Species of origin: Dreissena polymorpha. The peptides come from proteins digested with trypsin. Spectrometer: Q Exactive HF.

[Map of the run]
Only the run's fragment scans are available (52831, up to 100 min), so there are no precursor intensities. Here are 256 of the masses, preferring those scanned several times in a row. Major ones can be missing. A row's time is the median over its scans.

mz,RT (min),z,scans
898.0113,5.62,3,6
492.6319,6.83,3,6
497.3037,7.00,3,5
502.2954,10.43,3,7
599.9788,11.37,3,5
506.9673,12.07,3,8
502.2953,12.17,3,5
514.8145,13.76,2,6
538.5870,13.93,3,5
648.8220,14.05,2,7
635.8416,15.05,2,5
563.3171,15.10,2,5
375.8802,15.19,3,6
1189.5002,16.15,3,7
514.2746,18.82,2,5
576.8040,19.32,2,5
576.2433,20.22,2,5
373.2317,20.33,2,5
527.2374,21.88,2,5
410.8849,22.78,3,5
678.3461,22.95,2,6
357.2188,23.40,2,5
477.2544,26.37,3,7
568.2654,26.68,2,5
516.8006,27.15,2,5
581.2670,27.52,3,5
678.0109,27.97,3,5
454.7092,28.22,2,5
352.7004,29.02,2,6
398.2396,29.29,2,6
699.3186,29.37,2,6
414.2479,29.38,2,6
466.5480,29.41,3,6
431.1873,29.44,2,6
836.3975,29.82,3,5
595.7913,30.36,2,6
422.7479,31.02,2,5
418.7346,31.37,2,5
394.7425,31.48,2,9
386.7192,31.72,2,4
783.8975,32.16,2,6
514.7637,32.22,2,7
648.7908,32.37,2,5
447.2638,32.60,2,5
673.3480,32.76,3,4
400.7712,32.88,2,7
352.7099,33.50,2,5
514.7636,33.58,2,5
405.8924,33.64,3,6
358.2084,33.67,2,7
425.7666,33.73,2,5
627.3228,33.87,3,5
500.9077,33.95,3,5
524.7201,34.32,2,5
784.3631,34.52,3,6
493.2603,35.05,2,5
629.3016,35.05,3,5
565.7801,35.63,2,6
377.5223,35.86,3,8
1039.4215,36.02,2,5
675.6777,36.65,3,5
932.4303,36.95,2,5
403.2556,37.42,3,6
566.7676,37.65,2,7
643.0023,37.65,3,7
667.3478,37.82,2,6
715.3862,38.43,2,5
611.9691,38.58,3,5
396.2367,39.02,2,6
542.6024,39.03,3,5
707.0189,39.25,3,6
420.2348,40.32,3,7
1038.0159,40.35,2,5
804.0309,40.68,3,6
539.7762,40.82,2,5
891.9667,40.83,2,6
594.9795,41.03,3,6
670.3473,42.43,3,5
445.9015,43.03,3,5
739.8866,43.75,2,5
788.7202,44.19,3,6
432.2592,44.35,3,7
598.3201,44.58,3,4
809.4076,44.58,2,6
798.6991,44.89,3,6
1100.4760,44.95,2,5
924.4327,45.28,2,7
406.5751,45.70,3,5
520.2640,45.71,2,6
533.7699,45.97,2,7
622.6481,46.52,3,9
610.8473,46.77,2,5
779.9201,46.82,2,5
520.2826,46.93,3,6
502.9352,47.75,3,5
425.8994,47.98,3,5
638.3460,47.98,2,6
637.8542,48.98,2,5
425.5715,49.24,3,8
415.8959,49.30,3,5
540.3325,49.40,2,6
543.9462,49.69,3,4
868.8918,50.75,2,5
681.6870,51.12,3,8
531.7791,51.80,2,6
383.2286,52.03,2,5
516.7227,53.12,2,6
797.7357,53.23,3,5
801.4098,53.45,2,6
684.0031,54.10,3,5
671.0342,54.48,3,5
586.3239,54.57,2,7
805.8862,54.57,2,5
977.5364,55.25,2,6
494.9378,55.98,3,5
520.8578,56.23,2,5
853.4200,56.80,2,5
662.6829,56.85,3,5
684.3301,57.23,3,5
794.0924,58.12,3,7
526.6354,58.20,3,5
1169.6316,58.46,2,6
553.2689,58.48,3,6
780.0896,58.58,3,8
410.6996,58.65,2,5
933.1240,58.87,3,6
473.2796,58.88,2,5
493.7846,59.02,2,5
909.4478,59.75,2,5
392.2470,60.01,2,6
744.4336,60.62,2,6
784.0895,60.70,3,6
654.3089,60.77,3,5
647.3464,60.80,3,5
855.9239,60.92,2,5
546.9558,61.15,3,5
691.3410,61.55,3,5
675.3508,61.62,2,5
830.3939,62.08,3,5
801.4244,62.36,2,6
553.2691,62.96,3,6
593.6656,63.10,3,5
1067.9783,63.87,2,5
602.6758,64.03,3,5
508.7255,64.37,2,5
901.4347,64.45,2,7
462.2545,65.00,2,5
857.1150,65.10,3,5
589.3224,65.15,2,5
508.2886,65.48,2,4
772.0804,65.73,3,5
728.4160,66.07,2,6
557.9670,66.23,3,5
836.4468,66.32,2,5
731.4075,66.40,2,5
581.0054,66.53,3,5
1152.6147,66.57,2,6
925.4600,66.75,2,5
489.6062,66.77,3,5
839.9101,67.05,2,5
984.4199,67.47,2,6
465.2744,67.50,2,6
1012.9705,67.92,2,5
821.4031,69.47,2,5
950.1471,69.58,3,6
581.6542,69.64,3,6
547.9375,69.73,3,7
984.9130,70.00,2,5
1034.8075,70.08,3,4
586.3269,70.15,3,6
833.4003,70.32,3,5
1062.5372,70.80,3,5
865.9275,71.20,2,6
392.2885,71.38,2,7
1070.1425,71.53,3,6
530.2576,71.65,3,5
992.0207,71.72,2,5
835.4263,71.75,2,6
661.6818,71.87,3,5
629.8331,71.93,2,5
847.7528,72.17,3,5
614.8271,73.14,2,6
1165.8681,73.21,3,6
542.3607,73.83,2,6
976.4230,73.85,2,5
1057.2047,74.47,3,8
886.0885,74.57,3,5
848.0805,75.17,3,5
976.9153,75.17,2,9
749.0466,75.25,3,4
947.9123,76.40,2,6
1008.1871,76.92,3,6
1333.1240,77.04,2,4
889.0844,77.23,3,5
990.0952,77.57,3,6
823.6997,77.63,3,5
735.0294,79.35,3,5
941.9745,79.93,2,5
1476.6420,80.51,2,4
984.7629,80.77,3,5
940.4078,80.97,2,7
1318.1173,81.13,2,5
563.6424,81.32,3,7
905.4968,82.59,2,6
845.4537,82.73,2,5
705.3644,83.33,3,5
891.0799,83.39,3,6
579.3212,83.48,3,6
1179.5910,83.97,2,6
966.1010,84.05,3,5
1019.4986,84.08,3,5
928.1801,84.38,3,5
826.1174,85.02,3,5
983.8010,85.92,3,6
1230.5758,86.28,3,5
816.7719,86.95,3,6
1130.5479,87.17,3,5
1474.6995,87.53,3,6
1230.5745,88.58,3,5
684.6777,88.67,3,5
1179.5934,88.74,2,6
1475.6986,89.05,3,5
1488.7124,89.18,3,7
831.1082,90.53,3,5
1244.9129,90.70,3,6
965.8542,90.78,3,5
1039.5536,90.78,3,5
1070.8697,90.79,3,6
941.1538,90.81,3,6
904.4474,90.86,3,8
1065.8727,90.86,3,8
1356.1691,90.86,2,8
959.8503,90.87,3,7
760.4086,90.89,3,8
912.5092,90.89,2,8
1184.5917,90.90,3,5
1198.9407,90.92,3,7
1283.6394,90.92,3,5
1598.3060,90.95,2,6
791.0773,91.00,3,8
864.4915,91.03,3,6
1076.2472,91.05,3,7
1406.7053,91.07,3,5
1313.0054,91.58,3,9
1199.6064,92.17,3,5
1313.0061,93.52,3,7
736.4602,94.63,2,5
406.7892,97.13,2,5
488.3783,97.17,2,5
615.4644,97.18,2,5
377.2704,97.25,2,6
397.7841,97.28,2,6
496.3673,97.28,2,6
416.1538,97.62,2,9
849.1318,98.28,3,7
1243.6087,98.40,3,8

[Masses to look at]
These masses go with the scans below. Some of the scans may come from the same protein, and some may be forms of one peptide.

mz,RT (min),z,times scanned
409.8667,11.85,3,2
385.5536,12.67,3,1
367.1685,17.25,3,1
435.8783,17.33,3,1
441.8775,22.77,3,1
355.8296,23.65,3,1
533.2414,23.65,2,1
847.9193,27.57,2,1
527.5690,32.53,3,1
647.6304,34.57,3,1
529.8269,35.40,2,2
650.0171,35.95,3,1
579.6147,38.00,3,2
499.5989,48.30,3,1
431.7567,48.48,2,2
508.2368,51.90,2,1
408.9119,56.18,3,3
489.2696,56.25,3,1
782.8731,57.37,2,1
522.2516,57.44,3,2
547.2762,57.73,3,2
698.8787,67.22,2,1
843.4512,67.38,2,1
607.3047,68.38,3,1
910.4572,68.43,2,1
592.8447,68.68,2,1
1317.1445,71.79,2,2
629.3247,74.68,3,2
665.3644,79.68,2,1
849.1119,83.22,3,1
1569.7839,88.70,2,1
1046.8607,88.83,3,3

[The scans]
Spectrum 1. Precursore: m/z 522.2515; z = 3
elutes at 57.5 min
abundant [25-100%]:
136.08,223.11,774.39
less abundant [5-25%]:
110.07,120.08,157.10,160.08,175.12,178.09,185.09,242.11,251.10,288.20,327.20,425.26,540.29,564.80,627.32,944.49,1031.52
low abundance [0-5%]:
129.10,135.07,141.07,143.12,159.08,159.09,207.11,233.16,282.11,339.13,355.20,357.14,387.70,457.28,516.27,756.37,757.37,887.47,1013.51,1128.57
Peak labels: 175.12 -> y_1 +R, 288.20 -> y_2 +I, 425.26 -> y_3 +H, 540.29 -> y_4 +D, 627.32 -> y_5 +S, 774.39 -> y_6 +F, 387.70 -> y_6++, 887.47 -> y_7 +I, 944.49 -> y_8 +G, 1031.52 -> y_9 +S, 516.27 -> y_9++, 1128.57 -> y_10 +P, 564.80 -> y_10++, 251.10 -> b_2 +SY, 756.37 -> y_6-H2O, 757.37 -> y_6-NH3, 1013.51 -> y_9-H2O, 223.11 -> a_2, 157.10 -> int(PS-CO), 185.09 -> int(PS), 242.11 -> int(PSG), 355.20 -> int(PSGI), 357.14 -> int(DPSG), 110.07 -> immonium H, 120.08 -> immonium F, 136.08 -> immonium Y
What it could be:
1. SYADPSGIFSDHIR (99%)
Protein: NADH dehydrogenase [ubiquinone] 1 alpha subcomplex subunit 9, mitochondrial (DPMN_015307, A0A9D4N7I3)

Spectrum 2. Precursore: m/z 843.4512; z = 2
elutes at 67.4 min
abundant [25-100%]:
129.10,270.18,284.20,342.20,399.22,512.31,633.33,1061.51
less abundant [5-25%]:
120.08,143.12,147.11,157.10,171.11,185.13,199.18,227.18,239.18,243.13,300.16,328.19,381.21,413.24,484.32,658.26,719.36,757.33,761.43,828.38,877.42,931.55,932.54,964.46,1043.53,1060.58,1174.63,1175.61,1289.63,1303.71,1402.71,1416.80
Peak labels: 147.11 -> y_1 +K, 719.36 -> y_7, 877.42 -> y_9 +SA, 964.46 -> y_10 +S, 1061.51 -> y_11 +P, 1289.63 -> y_13 +DL, 1402.71 -> y_14 +L, 171.11 -> b_2 +VA, 284.20 -> b_3 +I, 512.31 -> b_5 +LD, 129.10 -> y_1-H2O, 143.12 -> a_2, 484.32 -> a_5, 300.16 -> int(EVA), 342.20 -> int(ILD), 413.24 -> int(AILD)
What it could be:
1. VAILDLPSSAGEEVASK (99%)
Protein: 3-hydroxyacyl-CoA dehydrogenase type-2 (DPMN_000491, A0A9D4RRT7)

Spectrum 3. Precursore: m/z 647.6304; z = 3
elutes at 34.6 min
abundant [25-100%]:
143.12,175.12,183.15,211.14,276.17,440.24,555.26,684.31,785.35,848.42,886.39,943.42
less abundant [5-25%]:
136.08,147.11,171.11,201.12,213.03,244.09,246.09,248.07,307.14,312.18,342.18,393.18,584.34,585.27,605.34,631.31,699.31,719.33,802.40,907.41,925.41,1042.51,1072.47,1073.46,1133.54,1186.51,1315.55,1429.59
Peak labels: 175.12 -> y_1 +R, 312.18 -> y_2 +H, 440.24 -> y_3 +Q, 555.26 -> y_4 +D, 684.31 -> y_5 +E, 785.35 -> y_6 +T, 393.18 -> y_6++, 886.39 -> y_7 +T, 943.42 -> y_8 +G, 1072.47 -> y_9 +E, 1186.51 -> y_10 +N, 1315.55 -> y_11 +E, 1429.59 -> y_12 +N, 171.11 -> b_2 +AV, 925.41 -> y_8-H2O, 143.12 -> a_2, 183.15 -> int(PL-CO), 211.14 -> int(PL), 244.09 -> int(NE), 246.09 -> int(MN), 585.27 -> int(PLMNE), 699.31 -> int(PLMNEN)
What it could be:
1. AVPLMNENEGTTEDQHR (99%)
Protein: 3-hydroxyacyl-CoA dehydrogenase type-2 (DPMN_000491, A0A9D4RRT7)

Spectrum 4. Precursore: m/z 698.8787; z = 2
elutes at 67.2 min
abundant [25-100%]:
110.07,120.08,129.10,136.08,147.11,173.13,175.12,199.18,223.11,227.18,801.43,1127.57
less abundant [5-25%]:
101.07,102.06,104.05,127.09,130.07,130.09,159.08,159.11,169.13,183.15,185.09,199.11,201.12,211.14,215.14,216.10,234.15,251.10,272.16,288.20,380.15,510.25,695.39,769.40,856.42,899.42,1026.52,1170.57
Peak labels: none made
What it could be: unknown

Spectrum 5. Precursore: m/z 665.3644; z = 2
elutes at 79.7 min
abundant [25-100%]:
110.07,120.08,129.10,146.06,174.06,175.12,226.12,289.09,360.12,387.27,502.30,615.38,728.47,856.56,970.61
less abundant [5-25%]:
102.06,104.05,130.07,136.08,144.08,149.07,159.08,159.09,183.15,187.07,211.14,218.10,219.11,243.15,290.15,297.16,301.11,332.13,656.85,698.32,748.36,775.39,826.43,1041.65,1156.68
Peak labels: 175.12 -> y_1 +R, 387.27 -> y_3 +VL, 502.30 -> y_4 +D, 615.38 -> y_5 +I, 728.47 -> y_6 +L, 856.56 -> y_7 +K, 970.61 -> y_8 +N, 1041.65 -> y_9 +A, 1156.68 -> y_10 +D, 174.06 -> b_1 +[Acetyl]-M, 289.09 -> b_2 +D, 360.12 -> b_3 +A, 698.32 -> b_6-NH3, 146.06 -> a_1, 332.13 -> a_3, 656.85 -> p-NH3++, 159.08 -> int(DA-CO), 187.07 -> int(DA), 243.15 -> int(NK), 301.11 -> int(DAN), 104.05 -> immonium M
What it could be:
1. [Acetyl]-MDANKLIDVLR (99%)
Protein: Importin N-terminal domain-containing protein (DPMN_100118, A0A9D4LGQ8)

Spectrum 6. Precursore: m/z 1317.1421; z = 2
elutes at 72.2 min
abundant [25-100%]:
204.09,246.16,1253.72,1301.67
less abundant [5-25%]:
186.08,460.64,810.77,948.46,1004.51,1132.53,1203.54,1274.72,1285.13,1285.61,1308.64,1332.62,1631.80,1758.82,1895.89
Peak labels: 246.16 -> y_2 +AR, 1301.67 -> y_11, 1758.82 -> y_16, 1895.89 -> y_17 +H, 948.46 -> y_17++, 1132.53 -> b_10, 1332.62 -> b_12 +AE, 1308.64 -> p-NH3++
What it could be:
1. FSVYLQHGAEAEPHEIAFVFDAR (60%)
Protein: Galectin (DPMN_087445, A0A9D4KU84), if the peptide is right

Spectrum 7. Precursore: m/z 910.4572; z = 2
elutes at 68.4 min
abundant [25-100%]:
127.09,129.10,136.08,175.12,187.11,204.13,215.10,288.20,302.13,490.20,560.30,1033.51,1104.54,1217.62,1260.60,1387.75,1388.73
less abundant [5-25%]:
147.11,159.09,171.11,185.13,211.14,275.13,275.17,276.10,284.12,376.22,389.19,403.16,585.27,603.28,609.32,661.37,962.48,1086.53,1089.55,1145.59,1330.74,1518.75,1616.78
Peak labels: 147.11 -> y_1 +K, 204.13 -> y_2 +G, 275.17 -> y_3 +A, 376.22 -> y_4 +T, 560.30 -> y_6 +PS, 962.48 -> y_9 +MRD, 1033.51 -> y_10 +A, 1104.54 -> y_11 +A, 1217.62 -> y_12 +I, 609.32 -> y_12++, 1330.74 -> y_13 +I, 1387.75 -> y_14 +G, 1518.75 -> y_15 +M, 215.10 -> b_2 +DV, 302.13 -> b_3 +S, 490.20 -> b_5 +MG, 603.28 -> b_6 +I, 1145.59 -> b_11, 1260.60 -> b_12 +D, 1616.78 -> b_16, 129.10 -> y_1-H2O, 1086.53 -> y_11-H2O, 284.12 -> b_3-H2O, 585.27 -> b_6-H2O, 187.11 -> a_2, 171.11 -> int(GI), 185.13 -> int(IA), 276.10 -> int(SMG), 389.19 -> int(SMGI)
What it could be:
1. DVSMGIIAAMRDPSTAGK (99%)
Protein: NADH dehydrogenase [ubiquinone] 1 alpha subcomplex subunit 9, mitochondrial (DPMN_015307, A0A9D4N7I3)

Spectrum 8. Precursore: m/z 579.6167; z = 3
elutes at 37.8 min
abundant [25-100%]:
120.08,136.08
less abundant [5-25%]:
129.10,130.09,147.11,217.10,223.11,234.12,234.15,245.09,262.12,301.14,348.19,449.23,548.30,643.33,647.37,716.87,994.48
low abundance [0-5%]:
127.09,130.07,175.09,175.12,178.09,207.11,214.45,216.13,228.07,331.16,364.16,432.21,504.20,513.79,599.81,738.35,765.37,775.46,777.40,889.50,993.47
Peak labels: none made
What it could be: not identified

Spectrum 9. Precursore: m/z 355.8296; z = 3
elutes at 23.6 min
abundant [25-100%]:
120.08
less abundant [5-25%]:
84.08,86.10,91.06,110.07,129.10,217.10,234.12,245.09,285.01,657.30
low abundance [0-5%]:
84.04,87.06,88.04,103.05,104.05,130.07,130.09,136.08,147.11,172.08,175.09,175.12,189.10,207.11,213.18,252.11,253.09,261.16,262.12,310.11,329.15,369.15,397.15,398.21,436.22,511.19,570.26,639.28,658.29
Peak labels: 147.11 -> y_1 +K, 261.16 -> y_2 +N, 398.21 -> y_3 +H, 570.26 -> y_5 +GD, 657.30 -> y_6 +S, 329.15 -> y_6++, 262.12 -> b_2 +FN, 129.10 -> y_1-H2O, 130.09 -> y_1-NH3, 639.28 -> y_6-H2O, 245.09 -> b_2-NH3, 234.12 -> a_2, 252.11 -> int(HN), 253.09 -> int(DH), 310.11 -> int(GDH), 397.15 -> int(SGDH), 84.08 -> immonium K-NH3, 87.06 -> immonium N, 88.04 -> immonium D, 110.07 -> immonium H, 120.08 -> immonium F
What it could be:
1. FNFSGDHNK (98%)
Protein: Galectin (DPMN_087445, A0A9D4KU84)

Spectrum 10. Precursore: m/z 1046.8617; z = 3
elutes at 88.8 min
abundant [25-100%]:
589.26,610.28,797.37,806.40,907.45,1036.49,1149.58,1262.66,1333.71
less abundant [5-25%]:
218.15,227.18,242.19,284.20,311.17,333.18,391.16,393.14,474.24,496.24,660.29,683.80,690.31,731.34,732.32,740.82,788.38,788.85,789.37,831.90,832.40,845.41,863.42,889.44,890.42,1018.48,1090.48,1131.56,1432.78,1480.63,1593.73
Peak labels: 218.15 -> y_2 +AK, 333.18 -> y_3 +D, 496.24 -> y_4 +Y, 610.28 -> y_5 +N, 806.40 -> y_7 +PV, 907.45 -> y_8 +T, 1036.49 -> y_9 +E, 1149.58 -> y_10 +L, 1262.66 -> y_11 +L, 1333.71 -> y_12 +A, 1432.78 -> y_13 +V, 731.34 -> b_6, 832.40 -> b_7 +T, 1090.48 -> b_10 +SGN, 683.80 -> b_12++ +FE, 1480.63 -> b_13 +N, 740.82 -> b_13++, 1593.73 -> b_14 +L, 797.37 -> b_14++, 889.44 -> y_8-H2O, 890.42 -> y_8-NH3, 1018.48 -> y_9-H2O, 1131.56 -> y_10-H2O, 732.32 -> b_13-NH3++, 788.85 -> b_14-NH3++, 227.18 -> int(LL), 242.19 -> int(LK), 284.20 -> int(LVA), 311.17 -> int(PVN), 391.16 -> int(NFE), 393.14 -> int(NYD), 474.24 -> int(PVNY), 589.26 -> int(PVNYD)
What it could be:
1. AELKC[Carbamidomethyl]ETSGNFENLLVALLETPVNYDAK (75%)

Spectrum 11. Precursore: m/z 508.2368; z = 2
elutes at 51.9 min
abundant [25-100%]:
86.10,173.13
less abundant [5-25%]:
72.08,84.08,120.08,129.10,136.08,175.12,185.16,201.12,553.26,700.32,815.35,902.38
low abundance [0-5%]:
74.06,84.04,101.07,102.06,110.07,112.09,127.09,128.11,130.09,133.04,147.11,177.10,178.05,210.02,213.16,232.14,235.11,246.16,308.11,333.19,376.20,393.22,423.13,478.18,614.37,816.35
Peak labels: 175.12 -> y_1 +R, 246.16 -> y_2 +A, 393.22 -> y_3 +F, 553.26 -> y_4 +C[Carbamidomethyl], 700.32 -> y_5 +F, 815.35 -> y_6 +D, 902.38 -> y_7 +S, 201.12 -> b_2 +IS, 376.20 -> y_3-NH3, 173.13 -> a_2, 308.11 -> int(FC[Carbamidomethyl]), 423.13 -> int(DFC[Carbamidomethyl]), 86.10 -> immonium L/I, 112.09 -> immonium R-NH3, 120.08 -> immonium F, 133.04 -> immonium C(cam)
What it could be:
1. ISDFC[Carbamidomethyl]FAR (99%)
Protein: Uncharacterized protein (DPMN_056791, A0A9D4CV33)

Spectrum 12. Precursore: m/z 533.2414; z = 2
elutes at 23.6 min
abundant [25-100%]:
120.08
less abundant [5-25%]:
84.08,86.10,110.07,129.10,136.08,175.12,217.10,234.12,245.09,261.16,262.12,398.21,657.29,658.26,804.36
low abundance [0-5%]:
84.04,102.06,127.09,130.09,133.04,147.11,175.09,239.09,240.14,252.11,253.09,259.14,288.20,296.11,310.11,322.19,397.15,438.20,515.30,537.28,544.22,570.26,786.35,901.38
The same neutral mass as scan 9, in a different charge state and at about the same time. The peaks in common include that scan's b_2, y_1, y_2, y_3, y_5 and y_6.
Peak labels: 147.11 -> y_1 +K, 261.16 -> y_2 +N, 398.21 -> y_3 +H, 570.26 -> y_5 +GD, 657.29 -> y_6 +S, 804.36 -> y_7 +F, 262.12 -> b_2 +FN, 129.10 -> y_1-H2O, 130.09 -> y_1-NH3, 786.35 -> y_7-H2O, 901.38 -> y_8-NH3, 245.09 -> b_2-NH3, 234.12 -> a_2, 252.11 -> int(HN), 253.09 -> int(DH), 310.11 -> int(GDH), 397.15 -> int(SGDH), 84.08 -> immonium K-NH3, 110.07 -> immonium H, 120.08 -> immonium F
What it could be:
1. FNFSGDHNK (98%)
Protein: Galectin (DPMN_087445, A0A9D4KU84)

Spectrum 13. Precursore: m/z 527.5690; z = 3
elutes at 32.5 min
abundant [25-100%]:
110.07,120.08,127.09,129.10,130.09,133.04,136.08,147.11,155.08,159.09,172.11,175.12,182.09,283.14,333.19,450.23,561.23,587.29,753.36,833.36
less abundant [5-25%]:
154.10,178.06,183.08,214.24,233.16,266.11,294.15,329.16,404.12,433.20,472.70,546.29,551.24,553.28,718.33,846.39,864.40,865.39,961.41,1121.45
Peak labels: 175.12 -> y_1 +R, 450.23 -> y_4 +STS, 587.29 -> y_5 +H, 294.15 -> y_5++, 718.33 -> y_6 +M, 833.36 -> y_7 +D, 961.41 -> y_8 +Q, 1121.45 -> y_9 +C[Carbamidomethyl], 561.23 -> y_9++, 433.20 -> y_4-NH3, 472.70 -> y_8-NH3++, 182.09 -> b_2-H2O, 183.08 -> b_2-NH3, 329.16 -> b_3-H2O, 172.11 -> a_2, 404.12 -> int(C[Carbamidomethyl]QD), 110.07 -> immonium H, 120.08 -> immonium F, 133.04 -> immonium C(cam)
What it could be:
1. QAFIC[Carbamidomethyl]QDMHSTSR (99%)
Protein: C-type lectin domain-containing protein (DPMN_056007, A0A9D4HSS4)

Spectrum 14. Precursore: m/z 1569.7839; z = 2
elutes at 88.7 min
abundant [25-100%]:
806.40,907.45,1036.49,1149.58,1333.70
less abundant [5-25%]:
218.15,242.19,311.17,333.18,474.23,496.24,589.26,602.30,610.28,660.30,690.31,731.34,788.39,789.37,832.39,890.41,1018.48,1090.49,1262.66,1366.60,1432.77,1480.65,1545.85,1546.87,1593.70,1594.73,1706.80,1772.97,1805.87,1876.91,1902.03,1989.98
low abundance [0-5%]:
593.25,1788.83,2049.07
Peak labels: 218.15 -> y_2 +AK, 333.18 -> y_3 +D, 496.24 -> y_4 +Y, 610.28 -> y_5 +N, 806.40 -> y_7 +PV, 907.45 -> y_8 +T, 1036.49 -> y_9 +E, 1149.58 -> y_10 +L, 1262.66 -> y_11 +L, 1333.70 -> y_12 +A, 1432.77 -> y_13 +V, 1545.85 -> y_14 +L, 1772.97 -> y_16 +NL, 1902.03 -> y_17 +E, 2049.07 -> y_18 +F, 602.30 -> b_5, 731.34 -> b_6 +E, 832.39 -> b_7 +T, 1090.49 -> b_10 +SGN, 1366.60 -> b_12 +FE, 1480.65 -> b_13 +N, 1706.80 -> b_15 +LL, 1805.87 -> b_16 +V, 1876.91 -> b_17 +A, 1989.98 -> b_18 +L, 593.25 -> y_5-NH3, 788.39 -> y_7-H2O, 789.37 -> y_7-NH3, 890.41 -> y_8-NH3, 1018.48 -> y_9-H2O, 1788.83 -> b_16-NH3, 242.19 -> int(LK), 311.17 -> int(PVN), 474.23 -> int(PVNY), 589.26 -> int(PVNYD), 660.30 -> int(PVNYDA)
What it could be:
1. AELKC[Carbamidomethyl]ETSGNFENLLVALLETPVNYDAK (75%)

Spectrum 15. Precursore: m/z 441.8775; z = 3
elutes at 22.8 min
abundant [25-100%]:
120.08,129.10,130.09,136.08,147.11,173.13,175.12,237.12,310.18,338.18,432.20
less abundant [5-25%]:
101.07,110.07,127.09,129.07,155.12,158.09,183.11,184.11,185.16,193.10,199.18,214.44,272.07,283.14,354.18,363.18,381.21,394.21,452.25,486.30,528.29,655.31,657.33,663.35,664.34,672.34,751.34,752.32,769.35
Peak labels: 147.11 -> y_1 +K, 310.18 -> y_2 +Y, 381.21 -> y_3 +A, 672.34 -> y_6 +GPH, 129.10 -> y_1-H2O, 130.09 -> y_1-NH3, 655.31 -> y_6-NH3, 237.12 -> a_2, 363.18 -> int(GPHA), 101.07 -> immonium Q, 110.07 -> immonium H, 136.08 -> immonium Y
What it could be:
1. TYQC[Carbamidomethyl]VGPHAYK (90%)
Protein: NADH dehydrogenase [ubiquinone] 1 alpha subcomplex subunit 9, mitochondrial (DPMN_015307, A0A9D4N7I3)

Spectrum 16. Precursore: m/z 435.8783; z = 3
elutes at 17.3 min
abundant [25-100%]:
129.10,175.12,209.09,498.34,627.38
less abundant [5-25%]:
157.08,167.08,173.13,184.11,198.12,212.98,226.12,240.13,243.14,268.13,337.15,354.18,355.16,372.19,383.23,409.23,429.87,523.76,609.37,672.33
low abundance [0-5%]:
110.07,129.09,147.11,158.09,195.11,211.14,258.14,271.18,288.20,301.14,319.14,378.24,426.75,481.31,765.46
Peak labels: 175.12 -> y_1 +R, 288.20 -> y_2 +I, 523.76 -> y_8++, 158.09 -> y_1-NH3, 271.18 -> y_2-NH3, 429.87 -> p-H2O+++
What it could be:
1. QMNEREETIR (90%)
Protein: SMC hinge domain-containing protein (DPMN_121292, A0A9D4GPU6)

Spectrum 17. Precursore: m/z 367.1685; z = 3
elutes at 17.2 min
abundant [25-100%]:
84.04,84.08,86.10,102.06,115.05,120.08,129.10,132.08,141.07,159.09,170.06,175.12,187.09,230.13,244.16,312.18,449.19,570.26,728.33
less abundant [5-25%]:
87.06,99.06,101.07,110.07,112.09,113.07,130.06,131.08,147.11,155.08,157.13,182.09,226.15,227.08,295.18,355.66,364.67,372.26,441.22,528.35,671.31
Peak labels: 175.12 -> y_1 +R, 312.18 -> y_2 +H, 441.22 -> y_3 +E, 570.26 -> y_4 +E, 671.31 -> y_5 +T, 728.33 -> y_6 +G, 364.67 -> y_6++, 115.05 -> b_2 +GG, 355.66 -> y_6-H2O++, 449.19 -> y_7-NH3++, 87.06 -> a_2, 84.04 -> immonium E-H2O, 102.06 -> immonium E, 110.07 -> immonium H, 112.09 -> immonium R-NH3, 159.09 -> immonium W
What it could be:
1. GGAWGTEEHR (99%)
Protein: Galectin (DPMN_087445, A0A9D4KU84)

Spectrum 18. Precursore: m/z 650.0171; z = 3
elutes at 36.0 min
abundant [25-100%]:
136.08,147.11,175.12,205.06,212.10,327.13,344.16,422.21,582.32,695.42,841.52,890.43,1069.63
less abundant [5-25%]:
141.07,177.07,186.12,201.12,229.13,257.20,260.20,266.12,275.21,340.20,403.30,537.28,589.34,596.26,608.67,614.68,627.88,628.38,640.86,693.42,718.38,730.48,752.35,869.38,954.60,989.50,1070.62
Peak labels: none made
What it could be: no reliable match

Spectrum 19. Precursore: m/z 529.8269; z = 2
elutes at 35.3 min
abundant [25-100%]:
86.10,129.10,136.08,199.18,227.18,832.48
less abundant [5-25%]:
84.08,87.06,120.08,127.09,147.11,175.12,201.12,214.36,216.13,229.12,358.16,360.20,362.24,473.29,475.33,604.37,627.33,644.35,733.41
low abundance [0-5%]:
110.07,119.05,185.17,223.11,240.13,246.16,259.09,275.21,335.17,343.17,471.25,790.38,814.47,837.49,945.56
Peak labels: none made
What it could be: unknown

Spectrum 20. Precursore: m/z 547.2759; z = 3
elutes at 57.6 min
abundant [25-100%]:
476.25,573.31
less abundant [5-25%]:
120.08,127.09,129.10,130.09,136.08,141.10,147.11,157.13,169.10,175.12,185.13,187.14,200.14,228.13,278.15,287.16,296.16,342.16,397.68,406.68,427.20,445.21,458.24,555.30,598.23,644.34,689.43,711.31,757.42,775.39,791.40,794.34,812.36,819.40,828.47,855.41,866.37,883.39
Peak labels: 175.12 -> y_1 +R, 812.36 -> y_6, 406.68 -> y_6++, 883.39 -> y_7 +A, 573.31 -> b_5, 757.42 -> b_7 +IA, 828.47 -> b_8 +A, 866.37 -> y_7-NH3, 555.30 -> b_5-H2O, 120.08 -> immonium F
What it could be:
1. C[Carbamidomethyl]SLLVIAAIGC[Carbamidomethyl]C[Carbamidomethyl]FR (90%)
Protein: Uncharacterized protein (DPMN_118387, A0A9D4GHC3)

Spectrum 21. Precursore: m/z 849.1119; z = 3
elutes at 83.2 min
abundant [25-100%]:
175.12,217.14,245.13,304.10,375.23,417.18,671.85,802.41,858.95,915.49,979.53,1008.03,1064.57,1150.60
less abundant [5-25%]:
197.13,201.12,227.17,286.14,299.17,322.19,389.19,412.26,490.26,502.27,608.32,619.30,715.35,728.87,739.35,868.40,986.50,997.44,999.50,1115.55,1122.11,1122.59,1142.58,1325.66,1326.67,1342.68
Peak labels: 175.12 -> y_1 +R, 375.23 -> y_3 +SI, 490.26 -> y_4 +D, 619.30 -> y_5 +E, 502.27 -> y_8++ +LRD, 671.85 -> y_11++ +PIE, 728.87 -> y_12++ +N, 802.41 -> y_13++ +F, 858.95 -> y_14++ +L, 915.49 -> y_15++ +I, 979.53 -> y_16++ +Q, 1008.03 -> y_17++ +G, 1064.57 -> y_18++ +L, 1150.60 -> y_20++ +GD, 245.13 -> b_2 +LM, 417.18 -> b_4 +GD, 715.35 -> b_7 +LGQ, 986.50 -> y_8-NH3, 1325.66 -> y_11-NH3, 217.14 -> a_2, 389.19 -> a_4, 201.12 -> int(SI), 227.17 -> int(IL), 286.14 -> int(GDL), 299.17 -> int(LGQ), 304.10 -> int(MGD), 412.26 -> int(LGQI), 1326.67 -> y_11-NH3 isotope
What it could be:
1. LMGDLGQILFNPIELRDEDSIR isolated at M+1 (99%)
Protein: NADH dehydrogenase [ubiquinone] 1 alpha subcomplex subunit 9, mitochondrial (DPMN_015307, A0A9D4N7I3)

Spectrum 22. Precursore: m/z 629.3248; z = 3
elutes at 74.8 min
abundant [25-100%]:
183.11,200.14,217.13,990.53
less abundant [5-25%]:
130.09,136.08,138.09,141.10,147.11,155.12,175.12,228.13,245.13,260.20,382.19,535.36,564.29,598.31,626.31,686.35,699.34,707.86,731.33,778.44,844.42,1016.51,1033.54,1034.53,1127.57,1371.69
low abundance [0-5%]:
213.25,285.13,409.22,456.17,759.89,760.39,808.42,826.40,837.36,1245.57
Peak labels: none made
What it could be: unidentified

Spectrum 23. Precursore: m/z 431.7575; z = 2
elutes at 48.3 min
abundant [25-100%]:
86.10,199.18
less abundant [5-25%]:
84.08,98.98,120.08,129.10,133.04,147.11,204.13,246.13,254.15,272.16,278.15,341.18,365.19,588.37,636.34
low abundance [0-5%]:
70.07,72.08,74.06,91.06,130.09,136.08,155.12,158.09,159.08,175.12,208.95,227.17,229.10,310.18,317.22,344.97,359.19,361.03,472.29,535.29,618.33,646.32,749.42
Peak labels: 147.11 -> y_1 +K, 278.15 -> y_2 +M, 365.19 -> y_3 +S, 535.29 -> y_5 +GL, 636.34 -> y_6 +T, 749.42 -> y_7 +I, 227.17 -> b_2 +LI, 129.10 -> y_1-H2O, 130.09 -> y_1-NH3, 618.33 -> y_6-H2O, 199.18 -> a_2, 159.08 -> int(TG), 254.15 -> int(ITG-H2O), 272.16 -> int(ITG), 359.19 -> int(TGLS), 74.06 -> immonium T, 84.08 -> immonium K-NH3, 86.10 -> immonium L/I
What it could be:
1. LITGLSMK (95%)
Protein: Uncharacterized protein (DPMN_026822, A0A9D4REP6)

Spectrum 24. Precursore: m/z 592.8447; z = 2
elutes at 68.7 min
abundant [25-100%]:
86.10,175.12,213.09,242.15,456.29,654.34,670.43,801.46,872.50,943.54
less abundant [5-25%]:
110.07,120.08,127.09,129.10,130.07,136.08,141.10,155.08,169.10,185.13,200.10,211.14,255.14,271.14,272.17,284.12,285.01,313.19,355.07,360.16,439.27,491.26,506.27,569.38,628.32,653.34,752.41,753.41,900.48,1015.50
Peak labels: 175.12 -> y_1 +R, 456.29 -> y_4 +PLA, 569.38 -> y_5 +L, 670.43 -> y_6 +T, 801.46 -> y_7 +M, 872.50 -> y_8 +A, 943.54 -> y_9 +A, 242.15 -> b_3 +GAI, 313.19 -> b_4 +A, 439.27 -> y_4-NH3, 185.13 -> int(AI), 211.14 -> int(LP), 86.10 -> immonium L/I
What it could be:
1. GAIAAMTLPLAR (99%)
Protein: 3-hydroxyacyl-CoA dehydrogenase type-2 (DPMN_000491, A0A9D4RRT7)
Another precursor seems to contribute: APDFVFYAPR (2+), giving 169.10 -> b_2, 272.17 -> y_2, 284.12 -> b_3, 506.27 -> y_4, 653.34 -> y_5, 752.41 -> y_6

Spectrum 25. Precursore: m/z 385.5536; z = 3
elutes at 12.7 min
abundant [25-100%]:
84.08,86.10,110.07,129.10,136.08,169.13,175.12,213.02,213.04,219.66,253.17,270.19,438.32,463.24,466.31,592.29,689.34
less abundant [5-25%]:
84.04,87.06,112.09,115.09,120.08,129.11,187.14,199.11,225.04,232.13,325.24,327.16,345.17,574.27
Peak labels: 175.12 -> y_1 +R, 463.24 -> y_3 +C[Carbamidomethyl]K, 232.13 -> y_3++, 592.29 -> y_4 +E, 689.34 -> y_5 +P, 345.17 -> y_5++, 270.19 -> b_2 +IR, 466.31 -> b_4 +PV, 574.27 -> y_4-H2O, 253.17 -> b_2-NH3, 438.32 -> a_4, 84.04 -> immonium E-H2O, 84.08 -> immonium K-NH3, 86.10 -> immonium L/I, 112.09 -> immonium R-NH3, 129.11 -> immonium R
What it could be:
1. IRPVPEC[Carbamidomethyl]KR (99%)
Protein: Alkylglycerone-phosphate synthase (DPMN_078124, A0A9D4BQ83)

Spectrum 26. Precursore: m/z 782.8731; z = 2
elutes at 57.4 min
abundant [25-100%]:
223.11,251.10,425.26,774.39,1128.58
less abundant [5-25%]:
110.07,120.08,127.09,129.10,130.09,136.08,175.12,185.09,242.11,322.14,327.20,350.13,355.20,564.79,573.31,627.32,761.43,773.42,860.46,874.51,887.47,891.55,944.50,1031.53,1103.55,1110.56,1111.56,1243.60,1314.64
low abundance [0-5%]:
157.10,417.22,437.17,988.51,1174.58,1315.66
The same neutral mass as scan 1, in a different charge state and at about the same time. The peaks in common include that scan's y_3, y_5, y_6, y_7, y_8, y_9, y_10 and y_10++.
Peak labels: 175.12 -> y_1 +R, 425.26 -> y_3 +HI, 627.32 -> y_5 +SD, 774.39 -> y_6 +F, 887.47 -> y_7 +I, 944.50 -> y_8 +G, 1031.53 -> y_9 +S, 1128.58 -> y_10 +P, 564.79 -> y_10++, 1243.60 -> y_11 +D, 1314.64 -> y_12 +A, 251.10 -> b_2 +SY, 322.14 -> b_3 +A, 437.17 -> b_4 +D, 1110.56 -> y_10-H2O, 1111.56 -> y_10-NH3, 223.11 -> a_2, 157.10 -> int(PS-CO), 185.09 -> int(PS), 242.11 -> int(PSG), 350.13 -> int(YAD), 355.20 -> int(PSGI), 110.07 -> immonium H, 120.08 -> immonium F, 136.08 -> immonium Y
What it could be:
1. SYADPSGIFSDHIR (99%)
Protein: NADH dehydrogenase [ubiquinone] 1 alpha subcomplex subunit 9, mitochondrial (DPMN_015307, A0A9D4N7I3)

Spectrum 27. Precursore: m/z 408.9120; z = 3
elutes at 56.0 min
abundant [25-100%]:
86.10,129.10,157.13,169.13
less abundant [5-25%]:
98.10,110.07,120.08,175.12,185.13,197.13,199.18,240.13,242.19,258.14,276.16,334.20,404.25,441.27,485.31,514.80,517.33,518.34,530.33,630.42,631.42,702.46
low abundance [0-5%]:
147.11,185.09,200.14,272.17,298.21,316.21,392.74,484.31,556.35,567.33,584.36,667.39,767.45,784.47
Peak labels: none made
What it could be: no peptide assigned

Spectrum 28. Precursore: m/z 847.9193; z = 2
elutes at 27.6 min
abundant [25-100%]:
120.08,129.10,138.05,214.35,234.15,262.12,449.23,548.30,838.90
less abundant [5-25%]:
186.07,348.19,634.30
Peak labels: 234.15 -> y_2 +SK, 348.19 -> y_3 +N, 449.23 -> y_4 +T, 548.30 -> y_5 +V, 262.12 -> b_2 +FN, 129.10 -> y_1-H2O, 838.90 -> p-NH3++, 120.08 -> immonium F
What it could be:
1. FNFSGDHNKVVTNSK isolated at M+1 (90%)
Protein: Galectin (DPMN_087445, A0A9D4KU84)

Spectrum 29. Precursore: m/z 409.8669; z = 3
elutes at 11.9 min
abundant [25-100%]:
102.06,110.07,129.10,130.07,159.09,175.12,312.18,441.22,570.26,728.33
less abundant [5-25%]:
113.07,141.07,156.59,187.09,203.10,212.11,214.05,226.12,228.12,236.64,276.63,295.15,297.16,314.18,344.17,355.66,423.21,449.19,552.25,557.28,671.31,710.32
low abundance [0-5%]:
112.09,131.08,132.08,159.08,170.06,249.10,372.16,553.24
Relative to scan 17, this peptide measures about 128.10 Da heavier. Shared peaks include scan 17's y_1, y_2, y_3, y_4, y_5 and y_6.
Peak labels: 175.12 -> y_1 +R, 312.18 -> y_2 +H, 156.59 -> y_2++, 441.22 -> y_3 +E, 570.26 -> y_4 +E, 671.31 -> y_5 +T, 728.33 -> y_6 +G, 314.18 -> b_4, 557.28 -> b_6 +WG, 295.15 -> y_2-NH3, 423.21 -> y_3-H2O, 212.11 -> y_3-H2O++, 552.25 -> y_4-H2O, 553.24 -> y_4-NH3, 276.63 -> y_4-H2O++, 710.32 -> y_6-H2O, 355.66 -> y_6-H2O++, 449.19 -> y_7-NH3++, 226.12 -> b_3-NH3, 113.07 -> b_3-H2O++, 297.16 -> b_4-NH3, 131.08 -> int(GT-CO), 141.07 -> int(GT-H2O), 159.08 -> int(GT), 372.16 -> int(GGAW), 102.06 -> immonium E, 110.07 -> immonium H, 112.09 -> immonium R-NH3, 159.09 -> immonium W
What it could be:
1. KGGAWGTEEHR (99%)
Protein: Galectin (DPMN_087445, A0A9D4KU84)

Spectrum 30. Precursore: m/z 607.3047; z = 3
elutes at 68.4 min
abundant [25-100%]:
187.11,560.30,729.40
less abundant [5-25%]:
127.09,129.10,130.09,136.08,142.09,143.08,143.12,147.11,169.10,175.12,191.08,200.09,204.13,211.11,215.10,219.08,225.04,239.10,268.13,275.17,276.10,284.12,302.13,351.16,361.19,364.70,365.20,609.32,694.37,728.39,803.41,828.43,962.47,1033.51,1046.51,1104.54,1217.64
The same neutral mass as scan 7, at another charge and at about the same time. The peaks in common include that scan's y_2, y_3, y_6, y_9, y_10, y_11, y_12 and y_12++.
Peak labels: 147.11 -> y_1 +K, 204.13 -> y_2 +G, 275.17 -> y_3 +A, 560.30 -> y_6 +PST, 962.47 -> y_9 +MRD, 1033.51 -> y_10 +A, 1104.54 -> y_11 +A, 1217.64 -> y_12 +I, 609.32 -> y_12++, 694.37 -> y_14++ +GI, 803.41 -> y_16++ +SM, 215.10 -> b_2 +DV, 302.13 -> b_3 +S, 129.10 -> y_1-H2O, 130.09 -> y_1-NH3, 284.12 -> b_3-H2O, 187.11 -> a_2, 143.08 -> int(AA), 191.08 -> int(SM-CO), 219.08 -> int(SM), 276.10 -> int(SMG)
What it could be:
1. DVSMGIIAAMRDPSTAGK (99%)
Protein: NADH dehydrogenase [ubiquinone] 1 alpha subcomplex subunit 9, mitochondrial (DPMN_015307, A0A9D4N7I3)

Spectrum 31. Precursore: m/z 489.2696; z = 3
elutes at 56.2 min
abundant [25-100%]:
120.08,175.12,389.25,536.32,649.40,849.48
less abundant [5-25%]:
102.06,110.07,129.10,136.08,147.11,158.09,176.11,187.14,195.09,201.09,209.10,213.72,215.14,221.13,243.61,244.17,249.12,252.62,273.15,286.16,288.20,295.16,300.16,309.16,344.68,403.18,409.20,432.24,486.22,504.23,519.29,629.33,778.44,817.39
Peak labels: 175.12 -> y_1 +R, 288.20 -> y_2 +L, 389.25 -> y_3 +T, 536.32 -> y_4 +F, 649.40 -> y_5 +I, 778.44 -> y_6 +E, 849.48 -> y_7 +A, 209.10 -> b_2 +AH, 403.18 -> b_4 +GH, 504.23 -> b_5 +T, 252.62 -> b_5++, 309.16 -> b_6++ +L, 344.68 -> b_7++ +A, 817.39 -> b_8 +E, 409.20 -> b_8++, 158.09 -> y_1-NH3, 519.29 -> y_4-NH3, 486.22 -> b_5-H2O, 243.61 -> b_5-H2O++, 300.16 -> b_6-H2O++, 187.14 -> int(TL-CO), 195.09 -> int(HG), 201.09 -> int(AE), 215.14 -> int(TL), 221.13 -> int(FT-CO), 249.12 -> int(FT), 102.06 -> immonium E, 110.07 -> immonium H, 120.08 -> immonium F
What it could be:
1. AHGHTLAEIFTLR (99%)
Protein: Alkylglycerone-phosphate synthase (DPMN_078124, A0A9D4BQ83)

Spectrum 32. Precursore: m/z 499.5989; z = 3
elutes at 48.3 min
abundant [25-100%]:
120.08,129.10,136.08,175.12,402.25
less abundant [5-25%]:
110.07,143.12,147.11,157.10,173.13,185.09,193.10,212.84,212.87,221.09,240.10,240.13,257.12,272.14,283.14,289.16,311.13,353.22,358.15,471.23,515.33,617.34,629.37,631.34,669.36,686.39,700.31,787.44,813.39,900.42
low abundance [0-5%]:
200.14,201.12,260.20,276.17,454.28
Peak labels: 175.12 -> y_1 +R, 289.16 -> y_2 +N, 402.25 -> y_3 +I, 515.33 -> y_4 +L, 629.37 -> y_5 +N, 686.39 -> y_6 +G, 276.17 -> b_2 +FK, 272.14 -> y_2-NH3, 669.36 -> y_6-NH3, 193.10 -> int(GY-CO), 221.09 -> int(GY), 120.08 -> immonium F, 136.08 -> immonium Y
What it could be:
1. FKVESGYGNLINR (99%)
Protein: NADH dehydrogenase [ubiquinone] 1 alpha subcomplex subunit 9, mitochondrial (DPMN_015307, A0A9D4N7I3)

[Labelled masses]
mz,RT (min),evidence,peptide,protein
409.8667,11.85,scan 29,KGGAWGTEEHR,Galectin (A0A9D4KU84)
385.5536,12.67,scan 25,IRPVPEC[Carbamidomethyl]KR,Alkylglycerone-phosphate synthase (A0A9D4BQ83)
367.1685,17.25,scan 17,GGAWGTEEHR,Galectin (A0A9D4KU84)
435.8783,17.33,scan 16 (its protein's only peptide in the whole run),QMNEREETIR,SMC hinge domain-containing protein (A0A9D4GPU6) (rests on one peptide)
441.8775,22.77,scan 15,TYQC[Carbamidomethyl]VGPHAYK,"NADH dehydrogenase [ubiquinone] 1 alpha subcomplex subunit 9, mitochondrial (A0A9D4N7I3)"
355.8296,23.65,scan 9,FNFSGDHNK,Galectin (A0A9D4KU84)
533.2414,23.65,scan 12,FNFSGDHNK,Galectin (A0A9D4KU84)
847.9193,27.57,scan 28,FNFSGDHNKVVTNSK isolated at M+1,Galectin (A0A9D4KU84)
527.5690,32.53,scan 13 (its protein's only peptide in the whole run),QAFIC[Carbamidomethyl]QDMHSTSR,C-type lectin domain-containing protein (A0A9D4HSS4) (rests on one peptide)
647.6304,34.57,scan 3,AVPLMNENEGTTEDQHR,3-hydroxyacyl-CoA dehydrogenase type-2 (A0A9D4RRT7)
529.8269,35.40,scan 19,not assigned,-
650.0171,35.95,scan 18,not assigned,-
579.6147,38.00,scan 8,not assigned,-
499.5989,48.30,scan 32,FKVESGYGNLINR,"NADH dehydrogenase [ubiquinone] 1 alpha subcomplex subunit 9, mitochondrial (A0A9D4N7I3)"
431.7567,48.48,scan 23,LITGLSMK,Uncharacterized protein (A0A9D4REP6)
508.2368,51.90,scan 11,ISDFC[Carbamidomethyl]FAR,Uncharacterized protein (A0A9D4CV33)
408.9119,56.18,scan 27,not assigned,-
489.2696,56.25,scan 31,AHGHTLAEIFTLR,Alkylglycerone-phosphate synthase (A0A9D4BQ83)
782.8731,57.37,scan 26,SYADPSGIFSDHIR,"NADH dehydrogenase [ubiquinone] 1 alpha subcomplex subunit 9, mitochondrial (A0A9D4N7I3)"
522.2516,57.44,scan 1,SYADPSGIFSDHIR,"NADH dehydrogenase [ubiquinone] 1 alpha subcomplex subunit 9, mitochondrial (A0A9D4N7I3)"
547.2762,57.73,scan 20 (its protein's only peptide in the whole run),C[Carbamidomethyl]SLLVIAAIGC[Carbamidomethyl]C[Carbamidomethyl]FR,Uncharacterized protein (A0A9D4GHC3) (rests on one peptide)
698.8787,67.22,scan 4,not assigned,-
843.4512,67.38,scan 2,VAILDLPSSAGEEVASK,3-hydroxyacyl-CoA dehydrogenase type-2 (A0A9D4RRT7)
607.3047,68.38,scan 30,DVSMGIIAAMRDPSTAGK,"NADH dehydrogenase [ubiquinone] 1 alpha subcomplex subunit 9, mitochondrial (A0A9D4N7I3)"
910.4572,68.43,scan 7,DVSMGIIAAMRDPSTAGK,"NADH dehydrogenase [ubiquinone] 1 alpha subcomplex subunit 9, mitochondrial (A0A9D4N7I3)"
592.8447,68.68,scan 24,GAIAAMTLPLAR,3-hydroxyacyl-CoA dehydrogenase type-2 (A0A9D4RRT7)
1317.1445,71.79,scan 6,FSVYLQHGAEAEPHEIAFVFDAR (uncertain),"Galectin (A0A9D4KU84), if the peptide is right"
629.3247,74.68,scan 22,not assigned,-
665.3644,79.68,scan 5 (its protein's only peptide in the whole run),[Acetyl]-MDANKLIDVLR,Importin N-terminal domain-containing protein (A0A9D4LGQ8) (rests on one peptide)
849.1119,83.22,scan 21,LMGDLGQILFNPIELRDEDSIR isolated at M+1,"NADH dehydrogenase [ubiquinone] 1 alpha subcomplex subunit 9, mitochondrial (A0A9D4N7I3)"
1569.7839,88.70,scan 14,AELKC[Carbamidomethyl]ETSGNFENLLVALLETPVNYDAK (uncertain),-
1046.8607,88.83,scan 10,AELKC[Carbamidomethyl]ETSGNFENLLVALLETPVNYDAK (uncertain),-

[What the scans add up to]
- Scans 1, 7, 15, 21, 26, 30 and 32: 5 peptides of NADH dehydrogenase [ubiquinone] 1 alpha subcomplex subunit 9, mitochondrial (DPMN_015307, A0A9D4N7I3). These scans cover residues 84-105, 252-280, 296-308 and 367-380 of its 398 residues.
- Scans 2, 3 and 24: 3 peptides of 3-hydroxyacyl-CoA dehydrogenase type-2 (DPMN_000491, A0A9D4RRT7). These scans cover residues 36-52, 135-151 and 177-188 of its 265 residues.
- Scans 9, 12, 17, 28 and 29: 4 peptides of Galectin (DPMN_087445, A0A9D4KU84). These scans cover residues 60-85 of its 146 residues. Scan 6 may belong here too.
- Scans 25 and 31: 2 peptides of Alkylglycerone-phosphate synthase (DPMN_078124, A0A9D4BQ83). These scans cover residues 127-139 and 322-330 of its 619 residues.